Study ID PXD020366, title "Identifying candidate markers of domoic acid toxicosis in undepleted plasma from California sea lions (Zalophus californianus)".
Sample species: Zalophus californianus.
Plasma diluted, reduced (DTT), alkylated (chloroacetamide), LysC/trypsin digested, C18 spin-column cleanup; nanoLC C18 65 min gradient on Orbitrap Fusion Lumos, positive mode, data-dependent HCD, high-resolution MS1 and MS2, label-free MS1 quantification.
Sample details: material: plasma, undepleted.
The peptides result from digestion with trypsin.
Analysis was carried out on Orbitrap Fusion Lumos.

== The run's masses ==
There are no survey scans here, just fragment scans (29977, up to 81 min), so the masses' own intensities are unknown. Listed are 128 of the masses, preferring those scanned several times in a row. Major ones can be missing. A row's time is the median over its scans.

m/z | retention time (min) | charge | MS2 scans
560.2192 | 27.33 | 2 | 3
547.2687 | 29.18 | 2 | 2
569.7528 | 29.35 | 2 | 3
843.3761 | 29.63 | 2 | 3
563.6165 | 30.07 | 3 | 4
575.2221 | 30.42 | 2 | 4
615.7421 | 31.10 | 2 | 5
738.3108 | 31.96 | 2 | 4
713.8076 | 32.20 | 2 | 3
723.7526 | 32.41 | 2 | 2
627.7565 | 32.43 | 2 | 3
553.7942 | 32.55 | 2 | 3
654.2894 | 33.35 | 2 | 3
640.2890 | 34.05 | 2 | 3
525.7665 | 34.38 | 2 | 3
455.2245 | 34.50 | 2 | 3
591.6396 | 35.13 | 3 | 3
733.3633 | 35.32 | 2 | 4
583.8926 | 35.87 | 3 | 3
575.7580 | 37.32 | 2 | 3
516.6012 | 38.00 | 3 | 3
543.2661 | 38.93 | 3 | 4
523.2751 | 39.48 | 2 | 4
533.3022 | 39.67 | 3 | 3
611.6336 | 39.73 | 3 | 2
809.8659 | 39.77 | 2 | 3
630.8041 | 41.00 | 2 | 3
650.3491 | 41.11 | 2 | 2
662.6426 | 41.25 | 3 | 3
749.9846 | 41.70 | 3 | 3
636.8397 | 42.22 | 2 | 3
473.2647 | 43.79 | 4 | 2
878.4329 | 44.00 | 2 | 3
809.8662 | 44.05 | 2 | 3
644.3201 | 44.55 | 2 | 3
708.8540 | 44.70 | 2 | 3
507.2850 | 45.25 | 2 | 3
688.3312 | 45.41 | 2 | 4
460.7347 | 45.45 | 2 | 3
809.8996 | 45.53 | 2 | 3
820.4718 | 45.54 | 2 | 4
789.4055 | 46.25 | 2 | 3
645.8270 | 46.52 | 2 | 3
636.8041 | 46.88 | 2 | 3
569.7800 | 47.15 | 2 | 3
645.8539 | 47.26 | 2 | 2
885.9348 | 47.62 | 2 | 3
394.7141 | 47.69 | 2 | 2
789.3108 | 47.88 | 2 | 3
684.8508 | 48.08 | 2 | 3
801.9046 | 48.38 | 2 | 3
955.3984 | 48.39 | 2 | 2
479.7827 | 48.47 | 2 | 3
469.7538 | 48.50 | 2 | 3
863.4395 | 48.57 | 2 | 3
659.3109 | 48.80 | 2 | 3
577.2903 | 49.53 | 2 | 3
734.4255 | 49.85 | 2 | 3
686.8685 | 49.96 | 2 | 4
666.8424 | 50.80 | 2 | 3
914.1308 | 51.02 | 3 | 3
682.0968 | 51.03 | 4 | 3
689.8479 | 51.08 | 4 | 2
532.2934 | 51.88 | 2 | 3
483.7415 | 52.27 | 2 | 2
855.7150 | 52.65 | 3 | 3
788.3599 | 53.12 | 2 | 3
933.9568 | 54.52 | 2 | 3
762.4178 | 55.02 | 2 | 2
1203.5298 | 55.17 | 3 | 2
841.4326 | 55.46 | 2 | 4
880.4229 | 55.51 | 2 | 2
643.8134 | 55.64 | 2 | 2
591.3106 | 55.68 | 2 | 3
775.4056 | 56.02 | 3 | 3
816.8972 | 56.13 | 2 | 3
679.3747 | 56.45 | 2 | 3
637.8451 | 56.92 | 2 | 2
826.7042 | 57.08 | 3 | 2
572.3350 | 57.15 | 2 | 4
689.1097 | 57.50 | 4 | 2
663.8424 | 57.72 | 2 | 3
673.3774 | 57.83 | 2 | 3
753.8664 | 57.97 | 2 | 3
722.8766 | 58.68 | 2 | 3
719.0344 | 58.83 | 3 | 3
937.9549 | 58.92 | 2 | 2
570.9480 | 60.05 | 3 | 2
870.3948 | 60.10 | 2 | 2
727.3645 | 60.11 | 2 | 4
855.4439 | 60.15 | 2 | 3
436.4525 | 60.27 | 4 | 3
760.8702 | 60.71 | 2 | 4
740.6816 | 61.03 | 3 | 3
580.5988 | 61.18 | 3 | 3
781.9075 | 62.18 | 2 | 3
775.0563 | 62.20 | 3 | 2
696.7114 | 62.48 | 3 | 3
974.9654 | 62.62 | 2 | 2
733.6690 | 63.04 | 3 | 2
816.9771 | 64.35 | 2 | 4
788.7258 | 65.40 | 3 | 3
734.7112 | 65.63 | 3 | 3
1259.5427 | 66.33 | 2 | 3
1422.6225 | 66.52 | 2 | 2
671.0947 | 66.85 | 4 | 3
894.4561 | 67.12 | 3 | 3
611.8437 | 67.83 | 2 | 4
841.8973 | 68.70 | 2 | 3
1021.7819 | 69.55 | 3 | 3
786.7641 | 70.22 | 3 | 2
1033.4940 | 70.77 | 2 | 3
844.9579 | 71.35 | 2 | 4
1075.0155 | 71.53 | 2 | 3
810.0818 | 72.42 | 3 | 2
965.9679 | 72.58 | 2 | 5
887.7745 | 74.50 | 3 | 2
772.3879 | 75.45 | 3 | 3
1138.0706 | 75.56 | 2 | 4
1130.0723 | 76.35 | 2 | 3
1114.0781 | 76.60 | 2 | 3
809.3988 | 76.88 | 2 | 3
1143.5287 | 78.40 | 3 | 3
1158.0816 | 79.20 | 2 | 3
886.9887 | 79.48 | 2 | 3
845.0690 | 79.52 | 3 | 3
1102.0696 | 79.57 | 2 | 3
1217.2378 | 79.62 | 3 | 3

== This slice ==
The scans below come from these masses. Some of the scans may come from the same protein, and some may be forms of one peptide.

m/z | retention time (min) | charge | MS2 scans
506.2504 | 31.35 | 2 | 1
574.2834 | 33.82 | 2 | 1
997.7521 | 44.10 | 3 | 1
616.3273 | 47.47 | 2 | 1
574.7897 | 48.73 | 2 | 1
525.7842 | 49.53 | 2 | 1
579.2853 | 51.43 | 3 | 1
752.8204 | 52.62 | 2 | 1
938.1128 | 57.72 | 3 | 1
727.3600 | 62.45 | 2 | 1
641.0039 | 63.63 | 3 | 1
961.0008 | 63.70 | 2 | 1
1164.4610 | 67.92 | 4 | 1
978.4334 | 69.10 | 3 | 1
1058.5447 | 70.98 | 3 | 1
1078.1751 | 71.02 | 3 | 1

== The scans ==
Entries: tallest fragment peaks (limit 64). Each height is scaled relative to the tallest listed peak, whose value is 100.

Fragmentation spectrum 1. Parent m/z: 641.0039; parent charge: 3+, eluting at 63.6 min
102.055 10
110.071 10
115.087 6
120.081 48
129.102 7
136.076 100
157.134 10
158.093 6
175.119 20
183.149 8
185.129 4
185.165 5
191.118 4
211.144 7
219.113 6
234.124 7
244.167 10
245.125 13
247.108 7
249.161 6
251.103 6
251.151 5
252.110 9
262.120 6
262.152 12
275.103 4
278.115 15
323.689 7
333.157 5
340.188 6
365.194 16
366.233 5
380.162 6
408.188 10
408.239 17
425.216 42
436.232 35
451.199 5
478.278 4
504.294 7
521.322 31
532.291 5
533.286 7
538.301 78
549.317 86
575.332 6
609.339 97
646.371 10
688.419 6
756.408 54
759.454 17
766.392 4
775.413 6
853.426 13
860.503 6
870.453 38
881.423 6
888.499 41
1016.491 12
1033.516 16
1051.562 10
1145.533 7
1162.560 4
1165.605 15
Peak annotations: 175.119 -> y1; 262.152 -> y2; 425.216 -> y3; 538.301 -> y4; 609.339 -> y5; 756.408 -> y6; 870.453 -> y7; 1033.516 -> y8; 1162.560 -> y9; 185.129 -> b2; 436.232 -> b4; 549.317 -> b5; 646.371 -> b6; 323.689 -> b6^2; 759.454 -> b7; 888.499 -> b8; 1051.562 -> b9; 1165.605 -> b10; 158.093 -> y1-17; 245.125 -> y2-17; 408.188 -> y3-17; 853.426 -> y7-17; 1016.491 -> y8-17; 1145.533 -> y9-17; 532.291 -> b5-17; 157.134 -> a2; 408.239 -> a4; 521.322 -> a5; 860.503 -> a8; 183.149 -> internal LP-28; 191.118 -> internal FA-28; 211.144 -> internal LP; 219.113 -> internal FA; 234.124 -> internal NF-28; 251.103 -> internal YS; 251.151 -> internal HL; 252.110 -> internal NH; 262.120 -> internal NF; 278.115 -> internal YN; 333.157 -> internal NFA; 340.188 -> internal PLE; 365.194 -> internal LNH; 478.278 -> internal LNHL; 102.055 -> imm E; 110.071 -> imm H; 120.081 -> imm F; 136.076 -> imm Y
Shortlist: {"ALNHLPLEYNFALYSR": "very high, 99%"}
Source protein: Complement component C6 (C6, A0A6J2DYP0)

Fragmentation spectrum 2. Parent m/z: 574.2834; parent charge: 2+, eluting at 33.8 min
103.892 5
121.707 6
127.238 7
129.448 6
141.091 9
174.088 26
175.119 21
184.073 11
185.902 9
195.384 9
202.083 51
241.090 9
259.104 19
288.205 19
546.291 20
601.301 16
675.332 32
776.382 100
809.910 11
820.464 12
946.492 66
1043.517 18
Peak annotations: 175.119 -> y1; 288.205 -> y2; 546.291 -> y4; 675.332 -> y5; 776.382 -> y6; 946.492 -> y8; 202.083 -> b2; 259.104 -> b3; 184.073 -> b2-18; 174.088 -> a2
Shortlist: {"NSGLTEEEIR": "very high, 99%"}
Source protein: Complement component C6 (C6, A0A6J2DYP0)

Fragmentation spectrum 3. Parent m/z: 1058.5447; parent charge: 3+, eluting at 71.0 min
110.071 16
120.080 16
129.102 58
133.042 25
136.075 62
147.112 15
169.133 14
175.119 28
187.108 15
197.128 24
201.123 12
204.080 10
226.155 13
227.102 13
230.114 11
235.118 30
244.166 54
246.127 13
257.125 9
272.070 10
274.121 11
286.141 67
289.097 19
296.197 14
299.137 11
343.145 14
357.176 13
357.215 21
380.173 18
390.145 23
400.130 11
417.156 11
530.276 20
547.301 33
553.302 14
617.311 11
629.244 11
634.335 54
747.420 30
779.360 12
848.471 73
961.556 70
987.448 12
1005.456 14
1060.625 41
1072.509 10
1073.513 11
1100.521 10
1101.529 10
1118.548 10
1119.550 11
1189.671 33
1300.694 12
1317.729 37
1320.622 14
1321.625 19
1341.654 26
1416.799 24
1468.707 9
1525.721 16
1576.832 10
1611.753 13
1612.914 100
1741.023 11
Peak annotations: 175.119 -> y1; 547.301 -> y4; 634.335 -> y5; 747.420 -> y6; 848.471 -> y7; 961.556 -> y8; 1060.625 -> y9; 1189.671 -> y10; 1317.729 -> y11; 1416.799 -> y12; 1612.914 -> y14; 1741.023 -> y15; 286.141 -> b3; 530.276 -> y4-17; 617.311 -> y5-17; 1300.694 -> y11-17; 201.123 -> internal IS; 226.155 -> internal KP; 230.114 -> internal QT; 257.125 -> internal QQ; 289.097 -> internal C[Carbamidomethyl]Q; 296.197 -> internal PVV; 390.145 -> internal TQC[Carbamidomethyl]; 417.156 -> internal C[Carbamidomethyl]QQ; 553.302 -> internal PVVQE; 120.080 -> imm F; 133.042 -> imm C(cam)
Shortlist: {"LGDVEC[Carbamidomethyl]QQTQC[Carbamidomethyl]LKPVVQEVLTISPFQR isolated at M+1": "very high, 98%"}
Source protein: Complement component C6 (C6, A0A6J2DYP0)

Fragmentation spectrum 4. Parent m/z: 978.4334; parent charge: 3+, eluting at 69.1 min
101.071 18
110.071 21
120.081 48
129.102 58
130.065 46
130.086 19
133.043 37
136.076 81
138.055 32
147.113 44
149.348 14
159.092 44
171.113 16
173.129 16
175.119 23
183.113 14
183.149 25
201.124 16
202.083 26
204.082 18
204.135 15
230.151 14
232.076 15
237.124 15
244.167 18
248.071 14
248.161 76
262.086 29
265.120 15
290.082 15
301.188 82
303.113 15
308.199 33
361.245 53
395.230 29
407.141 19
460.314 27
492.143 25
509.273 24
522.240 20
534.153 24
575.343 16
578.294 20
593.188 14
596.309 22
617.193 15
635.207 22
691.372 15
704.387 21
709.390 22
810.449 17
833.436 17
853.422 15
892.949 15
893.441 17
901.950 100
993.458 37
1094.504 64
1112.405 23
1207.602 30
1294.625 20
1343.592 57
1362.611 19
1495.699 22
Peak annotations: 147.113 -> y1; 248.161 -> y2; 361.245 -> y3; 460.314 -> y4; 575.343 -> y5; 704.387 -> y6; 833.436 -> y7; 993.458 -> y8; 1094.504 -> y9; 1207.602 -> y10; 1294.625 -> y11; 1495.699 -> y13; 853.422 -> y15^2; 901.950 -> y16^2; 265.120 -> b2; 129.102 -> y1-18; 130.086 -> y1-17; 230.151 -> y2-18; 892.949 -> y16-18^2; 893.441 -> y16-17^2; 407.141 -> b3-18; 1112.405 -> b9-18; 237.124 -> a2; 173.129 -> internal IS-28; 183.113 -> internal IS-18; 201.124 -> internal IS; 202.083 -> internal SN; 248.071 -> internal C[Carbamidomethyl]S; 262.086 -> internal TC[Carbamidomethyl]; 290.082 -> internal C[Carbamidomethyl]E; 308.199 -> internal PPI; 395.230 -> internal PPIS; 492.143 -> internal C[Carbamidomethyl]SED; 509.273 -> internal PPISN; 534.153 -> internal C[Carbamidomethyl]EED; 596.309 -> internal PPISNS; 133.043 -> imm C(cam); 136.076 -> imm Y; 159.092 -> imm W
Shortlist: {"YTC[Carbamidomethyl]SEDSWTPPISNSLTC[Carbamidomethyl]EEDVLTK isolated at M+1": "very high, 99%"}
Source protein: Complement component C6 (C6, A0A6J2DYP0)

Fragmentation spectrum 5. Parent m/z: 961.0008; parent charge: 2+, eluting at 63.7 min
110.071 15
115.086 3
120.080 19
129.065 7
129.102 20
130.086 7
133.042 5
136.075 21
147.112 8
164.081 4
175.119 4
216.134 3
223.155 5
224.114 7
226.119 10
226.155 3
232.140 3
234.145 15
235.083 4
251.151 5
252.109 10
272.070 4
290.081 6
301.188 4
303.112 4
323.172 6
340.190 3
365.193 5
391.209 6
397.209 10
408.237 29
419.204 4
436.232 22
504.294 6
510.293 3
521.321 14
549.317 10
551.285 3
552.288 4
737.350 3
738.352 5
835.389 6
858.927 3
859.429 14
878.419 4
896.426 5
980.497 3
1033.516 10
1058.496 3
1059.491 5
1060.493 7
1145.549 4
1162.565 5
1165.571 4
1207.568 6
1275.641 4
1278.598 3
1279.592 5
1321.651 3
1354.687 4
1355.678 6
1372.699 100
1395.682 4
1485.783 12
The same neutral mass as scan 1, in a different charge state and at about the same time. Recurring here: scan 1's b4, b5, y1, y8 and y9.
Peak annotations: 175.119 -> y1; 1033.516 -> y8; 1162.565 -> y9; 1275.641 -> y10; 1372.699 -> y11; 1485.783 -> y12; 436.232 -> b4; 549.317 -> b5; 1354.687 -> y11-18; 1355.678 -> y11-17; 419.204 -> b4-17; 408.237 -> a4; 521.321 -> a5; 223.155 -> internal HL-28; 224.114 -> internal NH-28; 251.151 -> internal HL; 252.109 -> internal NH; 340.190 -> internal PLE; 365.193 -> internal LNH; 110.071 -> imm H; 120.080 -> imm F; 136.075 -> imm Y
Shortlist: {"ALNHLPLEYNFALYSR": "high, 90%"}
Source protein: Complement component C6 (C6, A0A6J2DYP0)

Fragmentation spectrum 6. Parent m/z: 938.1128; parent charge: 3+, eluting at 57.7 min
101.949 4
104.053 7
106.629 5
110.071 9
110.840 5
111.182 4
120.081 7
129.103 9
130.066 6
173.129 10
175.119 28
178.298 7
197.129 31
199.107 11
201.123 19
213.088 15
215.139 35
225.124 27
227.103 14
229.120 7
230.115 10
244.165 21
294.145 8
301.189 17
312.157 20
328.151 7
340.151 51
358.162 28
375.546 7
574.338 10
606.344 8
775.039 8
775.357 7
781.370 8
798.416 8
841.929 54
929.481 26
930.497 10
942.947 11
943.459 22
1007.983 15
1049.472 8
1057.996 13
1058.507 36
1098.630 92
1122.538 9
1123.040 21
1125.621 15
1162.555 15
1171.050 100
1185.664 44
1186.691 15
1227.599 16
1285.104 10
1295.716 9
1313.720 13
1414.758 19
Peak annotations: 175.119 -> y1; 606.344 -> y5; 929.481 -> y8; 1125.621 -> y10; 798.416 -> y14^2; 841.929 -> y15^2; 942.947 -> y17^2; 1057.996 -> y19^2; 1122.538 -> y20^2; 1171.050 -> y21^2; 1227.599 -> y22^2; 1285.104 -> y23^2; 358.162 -> b3; 1049.472 -> y19-17^2; 1162.555 -> y21-17^2; 225.124 -> b2-18; 340.151 -> b3-18; 215.139 -> a2; 197.129 -> internal PV; 199.107 -> internal PE-28; 201.123 -> internal ID-28; 227.103 -> internal PE; 229.120 -> internal ID; 328.151 -> internal PET; 120.081 -> imm F; 1058.507 -> y19^2+i; 1123.040 -> y20^2+i
Shortlist: {"EIDLPETESDSGC[Carbamidomethyl]PRPVPPENGFIR isolated at M+1": "very high, 99%"}
Source protein: Complement component C6 (C6, A0A6J2DYP0)

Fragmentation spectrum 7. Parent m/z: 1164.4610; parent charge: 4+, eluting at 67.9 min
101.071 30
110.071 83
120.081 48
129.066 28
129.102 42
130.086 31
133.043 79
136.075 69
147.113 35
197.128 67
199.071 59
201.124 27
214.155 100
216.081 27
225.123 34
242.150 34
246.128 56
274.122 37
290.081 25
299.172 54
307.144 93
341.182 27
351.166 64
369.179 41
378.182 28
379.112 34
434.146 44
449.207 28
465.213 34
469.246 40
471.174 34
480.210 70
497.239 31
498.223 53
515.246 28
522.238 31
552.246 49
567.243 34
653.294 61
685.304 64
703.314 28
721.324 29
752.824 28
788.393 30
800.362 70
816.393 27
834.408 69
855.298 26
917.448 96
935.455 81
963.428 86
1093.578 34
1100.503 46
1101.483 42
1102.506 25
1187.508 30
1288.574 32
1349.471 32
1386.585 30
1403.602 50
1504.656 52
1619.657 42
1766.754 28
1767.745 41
Peak annotations: 147.113 -> y1; 307.144 -> y2; 378.182 -> y3; 465.213 -> y4; 552.246 -> y5; 653.294 -> y6; 800.362 -> y7; 963.428 -> y8; 1100.503 -> y9; 1187.508 -> y10; 1288.574 -> y11; 1403.602 -> y12; 1504.656 -> y13; 752.824 -> y13^2; 1619.657 -> y14; 1766.754 -> y15; 242.150 -> b2; 299.172 -> b3; 515.246 -> b5; 129.102 -> y1-18; 130.086 -> y1-17; 1386.585 -> y12-17; 225.123 -> b2-17; 369.179 -> b4-17; 497.239 -> b5-18; 498.223 -> b5-17; 101.071 -> a1; 214.155 -> a2; 246.128 -> internal C[Carbamidomethyl]I-28; 274.122 -> internal C[Carbamidomethyl]I; 290.081 -> internal EC[Carbamidomethyl]; 379.112 -> internal C[Carbamidomethyl]MS; 471.174 -> internal PEED; 110.071 -> imm H; 120.081 -> imm F; 133.043 -> imm C(cam); 136.075 -> imm Y; 1767.745 -> y15+i
Shortlist: {"QLGSEC[Carbamidomethyl]IC[Carbamidomethyl]MSPEEDC[Carbamidomethyl]SHYSEDLC[Carbamidomethyl]VFDTDTSHYFTSSAC[Carbamidomethyl]K isolated at M+2": "high, 90%"}
Source protein: Complement component C6 (C6, A0A6J2DYP0)

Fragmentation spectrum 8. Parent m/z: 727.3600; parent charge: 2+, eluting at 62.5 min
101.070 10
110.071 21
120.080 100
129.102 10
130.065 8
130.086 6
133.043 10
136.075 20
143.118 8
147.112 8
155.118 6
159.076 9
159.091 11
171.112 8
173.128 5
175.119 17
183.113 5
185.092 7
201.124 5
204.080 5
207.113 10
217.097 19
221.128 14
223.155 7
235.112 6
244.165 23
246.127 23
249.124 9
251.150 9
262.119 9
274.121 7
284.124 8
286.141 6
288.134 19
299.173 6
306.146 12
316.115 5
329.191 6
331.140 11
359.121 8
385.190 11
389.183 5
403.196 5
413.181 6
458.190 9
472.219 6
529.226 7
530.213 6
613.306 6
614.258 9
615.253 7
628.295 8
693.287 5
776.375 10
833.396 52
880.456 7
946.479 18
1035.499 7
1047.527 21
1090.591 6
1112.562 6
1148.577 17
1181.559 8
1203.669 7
Peak annotations: 175.119 -> y1; 613.306 -> y4; 776.375 -> y5; 833.396 -> y6; 946.479 -> y7; 1047.527 -> y8; 1148.577 -> y9; 159.076 -> b2; 306.146 -> b3; 288.134 -> b3-18; 389.183 -> b4-18; 143.118 -> internal IG-28; 171.112 -> internal IG; 221.128 -> internal FT-28; 249.124 -> internal FT; 101.070 -> imm Q; 120.080 -> imm F; 136.075 -> imm Y
Shortlist: {"TGFTTIGYQYFR": "very high, 99%"}
Source protein: Complement component C6 (C6, A0A6J2DYP0)

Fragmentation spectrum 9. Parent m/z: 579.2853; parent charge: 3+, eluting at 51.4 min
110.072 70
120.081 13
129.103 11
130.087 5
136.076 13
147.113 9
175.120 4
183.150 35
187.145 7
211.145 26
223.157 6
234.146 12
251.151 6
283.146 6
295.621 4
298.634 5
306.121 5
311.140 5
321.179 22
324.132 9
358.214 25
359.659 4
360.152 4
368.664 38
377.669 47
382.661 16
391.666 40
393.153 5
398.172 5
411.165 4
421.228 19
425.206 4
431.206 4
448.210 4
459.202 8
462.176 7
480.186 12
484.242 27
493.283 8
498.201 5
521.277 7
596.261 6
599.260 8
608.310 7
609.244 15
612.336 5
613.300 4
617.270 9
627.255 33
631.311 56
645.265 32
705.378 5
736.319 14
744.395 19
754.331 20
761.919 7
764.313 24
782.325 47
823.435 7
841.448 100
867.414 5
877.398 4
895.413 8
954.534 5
Peak annotations: 147.113 -> y1; 234.146 -> y2; 321.179 -> y3; 484.242 -> y4; 631.311 -> y5; 744.395 -> y6; 841.448 -> y7; 421.228 -> y7^2; 954.534 -> y8; 324.132 -> b3; 411.165 -> b4; 498.201 -> b5; 645.265 -> b6; 782.325 -> b7; 391.666 -> b7^2; 895.413 -> b8; 448.210 -> b8^2; 129.103 -> y1-18; 130.087 -> y1-17; 613.300 -> y5-18; 823.435 -> y7-18; 306.121 -> b3-18; 393.153 -> b4-18; 480.186 -> b5-18; 627.255 -> b6-18; 764.313 -> b7-18; 382.661 -> b7-18^2; 877.398 -> b8-18; 617.270 -> a6; 754.331 -> a7; 867.414 -> a8; 183.150 -> internal IP-28; 211.145 -> internal IP; 223.157 -> internal HI-28; 251.151 -> internal HI; 283.146 -> internal FY-28; 311.140 -> internal FY; 358.214 -> internal PIF; 398.172 -> internal FYS; 459.202 -> internal HSSF; 521.277 -> internal PIFY; 608.310 -> internal PIFYS; 110.072 -> imm H; 120.081 -> imm F; 136.076 -> imm Y
Shortlist: {"EGHSSFHIPIFYSSK": "very high, 99%"}
Source protein: Complement component C6 (C6, A0A6J2DYP0)

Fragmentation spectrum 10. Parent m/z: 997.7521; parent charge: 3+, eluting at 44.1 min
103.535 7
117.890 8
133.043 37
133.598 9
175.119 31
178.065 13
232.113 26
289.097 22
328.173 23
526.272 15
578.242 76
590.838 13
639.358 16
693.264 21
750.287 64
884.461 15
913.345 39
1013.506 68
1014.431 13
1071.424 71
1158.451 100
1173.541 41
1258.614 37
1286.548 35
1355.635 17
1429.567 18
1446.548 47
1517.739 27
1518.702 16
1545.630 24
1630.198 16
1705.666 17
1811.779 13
Peak annotations: 175.119 -> y1; 578.242 -> y4; 693.264 -> y5; 750.287 -> y6; 913.345 -> y7; 1071.424 -> y9; 1158.451 -> y10; 1446.548 -> y12; 1545.630 -> y13; 1705.666 -> y14; 328.173 -> b3; 526.272 -> b5; 639.358 -> b6; 884.461 -> b9; 1013.506 -> b10; 1173.541 -> b11; 289.097 -> internal C[Carbamidomethyl]Q; 133.043 -> imm C(cam)
Shortlist: {"NGRPTLSGTEC[Carbamidomethyl]LC[Carbamidomethyl]VC[Carbamidomethyl]QSGTYGDNC[Carbamidomethyl]ER": "very high, 99%"}
Source protein: Complement component C6 (C6, A0A6J2DYP0)

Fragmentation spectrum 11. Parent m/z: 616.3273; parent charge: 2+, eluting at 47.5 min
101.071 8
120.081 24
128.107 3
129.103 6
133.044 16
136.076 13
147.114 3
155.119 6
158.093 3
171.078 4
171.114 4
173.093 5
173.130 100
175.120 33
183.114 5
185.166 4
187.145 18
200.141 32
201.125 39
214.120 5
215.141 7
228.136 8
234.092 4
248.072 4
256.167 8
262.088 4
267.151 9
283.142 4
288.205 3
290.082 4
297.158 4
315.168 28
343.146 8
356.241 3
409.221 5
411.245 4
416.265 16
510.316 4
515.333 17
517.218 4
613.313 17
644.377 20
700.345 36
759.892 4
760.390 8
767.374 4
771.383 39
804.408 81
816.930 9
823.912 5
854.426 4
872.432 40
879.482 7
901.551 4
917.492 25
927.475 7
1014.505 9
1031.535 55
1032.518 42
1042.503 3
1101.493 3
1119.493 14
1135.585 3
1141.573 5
Peak annotations: 175.120 -> y1; 288.205 -> y2; 416.265 -> y4; 515.333 -> y5; 644.377 -> y6; 804.408 -> y7; 917.492 -> y8; 1031.535 -> y9; 201.125 -> b2; 315.168 -> b3; 158.093 -> y1-17; 1014.505 -> y9-17; 183.114 -> b2-18; 297.158 -> b3-18; 173.130 -> a2; 200.141 -> internal NI-28; 214.120 -> internal VN; 228.136 -> internal NI; 262.088 -> internal C[Carbamidomethyl]E-28; 290.082 -> internal C[Carbamidomethyl]E; 133.044 -> imm C(cam)
Shortlist: {"TVNIC[Carbamidomethyl]EVGAIR": "very high, 99%"}
Source protein: Complement component C6 (C6, A0A6J2DYP0)

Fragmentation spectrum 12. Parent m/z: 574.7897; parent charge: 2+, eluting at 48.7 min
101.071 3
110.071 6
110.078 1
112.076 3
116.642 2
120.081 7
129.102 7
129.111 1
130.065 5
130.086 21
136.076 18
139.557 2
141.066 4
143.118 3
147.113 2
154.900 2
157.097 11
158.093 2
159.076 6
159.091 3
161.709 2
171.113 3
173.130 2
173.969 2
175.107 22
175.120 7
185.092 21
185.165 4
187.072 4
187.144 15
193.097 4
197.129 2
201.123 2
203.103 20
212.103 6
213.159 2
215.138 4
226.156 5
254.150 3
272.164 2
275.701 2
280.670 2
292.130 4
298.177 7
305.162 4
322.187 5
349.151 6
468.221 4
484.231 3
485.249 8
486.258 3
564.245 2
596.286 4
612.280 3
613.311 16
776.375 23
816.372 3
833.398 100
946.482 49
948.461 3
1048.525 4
Compared with scan 8, the neutral mass is about 305.14 Da lighter. Shared peaks include that scan's y1, y4, y5, y6 and y7.
Peak annotations: 175.120 -> y1; 322.187 -> y2; 485.249 -> y3; 613.311 -> y4; 776.375 -> y5; 833.398 -> y6; 946.482 -> y7; 203.103 -> b2; 158.093 -> y1-17; 305.162 -> y2-17; 468.221 -> y3-17; 596.286 -> y4-17; 816.372 -> y6-17; 185.092 -> b2-18; 298.177 -> b3-18; 175.107 -> a2; 143.118 -> internal IG-28; 171.113 -> internal IG; 187.144 -> internal TI-28; 197.129 -> internal TI-18; 215.138 -> internal TI; 292.130 -> internal YQ; 349.151 -> internal GYQ; 101.071 -> imm Q; 120.081 -> imm F; 136.076 -> imm Y
Shortlist: {"TTIGYQYFR": "very high, 99%"}
Source protein: Complement component C6 (C6, A0A6J2DYP0)

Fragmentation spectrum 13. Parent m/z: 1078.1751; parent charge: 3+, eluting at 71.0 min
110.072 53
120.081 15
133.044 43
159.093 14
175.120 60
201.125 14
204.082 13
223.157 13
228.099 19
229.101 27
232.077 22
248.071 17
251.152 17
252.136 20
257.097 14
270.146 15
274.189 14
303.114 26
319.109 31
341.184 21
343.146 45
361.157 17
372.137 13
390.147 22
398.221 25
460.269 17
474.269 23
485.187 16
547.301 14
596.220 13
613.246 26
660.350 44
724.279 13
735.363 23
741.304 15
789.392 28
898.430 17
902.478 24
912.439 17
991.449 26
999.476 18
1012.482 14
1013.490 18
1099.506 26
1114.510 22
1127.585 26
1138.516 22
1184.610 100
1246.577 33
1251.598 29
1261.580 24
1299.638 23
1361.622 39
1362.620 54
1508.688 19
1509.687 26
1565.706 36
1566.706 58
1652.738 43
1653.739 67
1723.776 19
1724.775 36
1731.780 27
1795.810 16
Peak annotations: 175.120 -> y1; 474.269 -> y4; 660.350 -> y5; 789.392 -> y6; 902.478 -> y7; 1127.585 -> y9; 1184.610 -> y10; 1299.638 -> y11; 1731.780 -> y15; 257.097 -> b2; 485.187 -> b4; 613.246 -> b5; 741.304 -> b6; 991.449 -> b8; 1138.516 -> b9; 1251.598 -> b10; 596.220 -> b5-17; 724.279 -> b6-17; 229.101 -> a2; 343.146 -> a3; 223.157 -> internal LH-28; 248.071 -> internal SC[Carbamidomethyl]; 251.152 -> internal LH; 398.221 -> internal LHF; 110.072 -> imm H; 120.081 -> imm F; 133.044 -> imm C(cam); 159.093 -> imm W
Shortlist: {"C[Pyro-carbamidomethyl]LNNQQLHFLHIGSC[Carbamidomethyl]QDGPQLEWGLER": "moderate, 75%"}
Source protein: Complement component C6 (C6, A0A6J2DYP0), if the peptide is right

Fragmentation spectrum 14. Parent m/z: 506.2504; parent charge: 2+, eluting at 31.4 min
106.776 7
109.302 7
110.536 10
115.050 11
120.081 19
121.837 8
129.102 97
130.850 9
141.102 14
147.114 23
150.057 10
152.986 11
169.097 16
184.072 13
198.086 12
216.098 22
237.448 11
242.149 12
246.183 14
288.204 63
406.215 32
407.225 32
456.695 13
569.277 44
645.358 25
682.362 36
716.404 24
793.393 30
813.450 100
Peak annotations: 147.114 -> y1; 246.183 -> y2; 406.215 -> y3; 569.277 -> y4; 682.362 -> y5; 115.050 -> b2; 129.102 -> y1-18; 793.393 -> y6-17; 184.072 -> b3-18
Shortlist: {"GGSQLYC[Carbamidomethyl]VK": "very high, 99%"}
Source protein: Complement component C6 (C6, A0A6J2DYP0)

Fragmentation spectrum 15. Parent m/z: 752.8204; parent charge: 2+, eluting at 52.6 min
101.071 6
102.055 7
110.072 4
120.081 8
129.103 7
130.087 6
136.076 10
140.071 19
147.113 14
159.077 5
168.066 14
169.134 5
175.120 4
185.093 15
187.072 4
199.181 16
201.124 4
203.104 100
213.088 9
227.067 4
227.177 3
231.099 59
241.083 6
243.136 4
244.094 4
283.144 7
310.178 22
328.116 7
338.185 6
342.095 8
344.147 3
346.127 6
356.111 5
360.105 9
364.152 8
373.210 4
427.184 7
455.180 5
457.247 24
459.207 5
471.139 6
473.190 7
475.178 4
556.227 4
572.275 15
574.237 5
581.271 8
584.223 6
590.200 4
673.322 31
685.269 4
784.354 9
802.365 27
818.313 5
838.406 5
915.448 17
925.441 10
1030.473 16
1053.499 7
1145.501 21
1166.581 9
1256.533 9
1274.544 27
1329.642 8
Peak annotations: 147.113 -> y1; 310.178 -> y2; 457.247 -> y3; 572.275 -> y4; 673.322 -> y5; 802.365 -> y6; 915.448 -> y7; 1030.473 -> y8; 1145.501 -> y9; 1274.544 -> y10; 231.099 -> b2; 590.200 -> b5; 129.103 -> y1-18; 130.087 -> y1-17; 784.354 -> y6-18; 1256.533 -> y10-18; 213.088 -> b2-18; 685.269 -> b6-18; 203.104 -> a2; 243.136 -> internal LE; 328.116 -> internal ETD-18; 342.095 -> internal EDD-18; 344.147 -> internal DDL; 346.127 -> internal ETD; 360.105 -> internal EDD; 364.152 -> internal TDF; 459.207 -> internal DLET; 473.190 -> internal EDDL; 102.055 -> imm E; 120.081 -> imm F; 136.076 -> imm Y
Shortlist: {"TEEDDLETDFYK": "very high, 99%"}
Source protein: Complement component C6 (C6, A0A6J2DYP0)
Likely interfering peptide: LIDQYGTHYLQSGSLGGEYR [z=3] - 175.120 -> y1; 227.177 -> b2; 338.185 -> y2; 581.271 -> y5; 838.406 -> y8; 925.441 -> y9; 1053.499 -> y10; 1166.581 -> y11; 1329.642 -> y12

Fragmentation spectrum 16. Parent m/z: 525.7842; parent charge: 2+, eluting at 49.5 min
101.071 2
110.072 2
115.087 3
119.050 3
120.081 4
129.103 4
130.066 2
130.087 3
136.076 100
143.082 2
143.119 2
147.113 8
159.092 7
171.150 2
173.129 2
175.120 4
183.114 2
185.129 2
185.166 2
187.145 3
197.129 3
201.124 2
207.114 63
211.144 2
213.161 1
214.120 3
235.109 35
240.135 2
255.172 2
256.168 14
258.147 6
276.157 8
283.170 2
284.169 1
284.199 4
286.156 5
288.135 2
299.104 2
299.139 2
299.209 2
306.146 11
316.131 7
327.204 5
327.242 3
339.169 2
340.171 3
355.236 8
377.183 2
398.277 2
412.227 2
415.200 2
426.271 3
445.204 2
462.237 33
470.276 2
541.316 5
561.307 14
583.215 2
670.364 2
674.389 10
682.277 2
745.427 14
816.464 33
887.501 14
Peak annotations: 147.113 -> y1; 276.157 -> y2; 462.237 -> y3; 561.307 -> y4; 674.389 -> y5; 745.427 -> y6; 816.464 -> y7; 887.501 -> y8; 235.109 -> b2; 306.146 -> b3; 377.183 -> b4; 129.103 -> y1-18; 130.087 -> y1-17; 258.147 -> y2-18; 288.135 -> b3-18; 207.114 -> a2; 115.087 -> internal AA-28; 143.082 -> internal AA; 185.129 -> internal AL; 185.166 -> internal LV-28; 213.161 -> internal LV; 214.120 -> internal AAA; 256.168 -> internal AAL; 284.199 -> internal ALV; 286.156 -> internal VW; 316.131 -> internal WE; 327.204 -> internal AAAL; 355.236 -> internal AALV; 415.200 -> internal VWE; 470.276 -> internal ALVW; 136.076 -> imm Y; 159.092 -> imm W
Shortlist: {"YAAALVWEK": "very high, 99%"}
Source protein: Complement component C6 (C6, A0A6J2DYP0)

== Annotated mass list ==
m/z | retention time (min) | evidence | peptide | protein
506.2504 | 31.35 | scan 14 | GGSQLYC[Carbamidomethyl]VK | Complement component C6 (A0A6J2DYP0)
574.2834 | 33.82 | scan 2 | NSGLTEEEIR | Complement component C6 (A0A6J2DYP0)
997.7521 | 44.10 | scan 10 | NGRPTLSGTEC[Carbamidomethyl]LC[Carbamidomethyl]VC[Carbamidomethyl]QSGTYGDNC[Carbamidomethyl]ER | Complement component C6 (A0A6J2DYP0)
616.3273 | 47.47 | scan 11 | TVNIC[Carbamidomethyl]EVGAIR | Complement component C6 (A0A6J2DYP0)
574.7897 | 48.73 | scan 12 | TTIGYQYFR | Complement component C6 (A0A6J2DYP0)
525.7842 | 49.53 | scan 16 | YAAALVWEK | Complement component C6 (A0A6J2DYP0)
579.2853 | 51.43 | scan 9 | EGHSSFHIPIFYSSK | Complement component C6 (A0A6J2DYP0)
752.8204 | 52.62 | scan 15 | TEEDDLETDFYK | Complement component C6 (A0A6J2DYP0)
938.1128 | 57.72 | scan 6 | EIDLPETESDSGC[Carbamidomethyl]PRPVPPENGFIR isolated at M+1 | Complement component C6 (A0A6J2DYP0)
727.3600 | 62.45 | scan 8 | TGFTTIGYQYFR | Complement component C6 (A0A6J2DYP0)
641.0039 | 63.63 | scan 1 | ALNHLPLEYNFALYSR | Complement component C6 (A0A6J2DYP0)
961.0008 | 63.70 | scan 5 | ALNHLPLEYNFALYSR | Complement component C6 (A0A6J2DYP0)
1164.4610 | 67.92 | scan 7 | QLGSEC[Carbamidomethyl]IC[Carbamidomethyl]MSPEEDC[Carbamidomethyl]SHYSEDLC[Carbamidomethyl]VFDTDTSHYFTSSAC[Carbamidomethyl]K isolated at M+2 | Complement component C6 (A0A6J2DYP0)
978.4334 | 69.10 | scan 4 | YTC[Carbamidomethyl]SEDSWTPPISNSLTC[Carbamidomethyl]EEDVLTK isolated at M+1 | Complement component C6 (A0A6J2DYP0)
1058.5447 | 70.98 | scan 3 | LGDVEC[Carbamidomethyl]QQTQC[Carbamidomethyl]LKPVVQEVLTISPFQR isolated at M+1 | Complement component C6 (A0A6J2DYP0)
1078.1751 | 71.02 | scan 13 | C[Pyro-carbamidomethyl]LNNQQLHFLHIGSC[Carbamidomethyl]QDGPQLEWGLER (uncertain) | Complement component C6 (A0A6J2DYP0), if the peptide is right

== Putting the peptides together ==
- Scans 1, 2, 3, 4, 5, 6, 7, 8, 9, 10, 11, 12, 14, 15 and 16: 14 peptides of Complement component C6 (C6, A0A6J2DYP0). These scans cover residues 263-274, 292-306, 359-374, 406-415, 469-477, 547-572, 650-674, 692-703, 712-738, 762-786, 797-835, 909-917 and 924-934 of its 950 residues. Scan 13 may belong here too.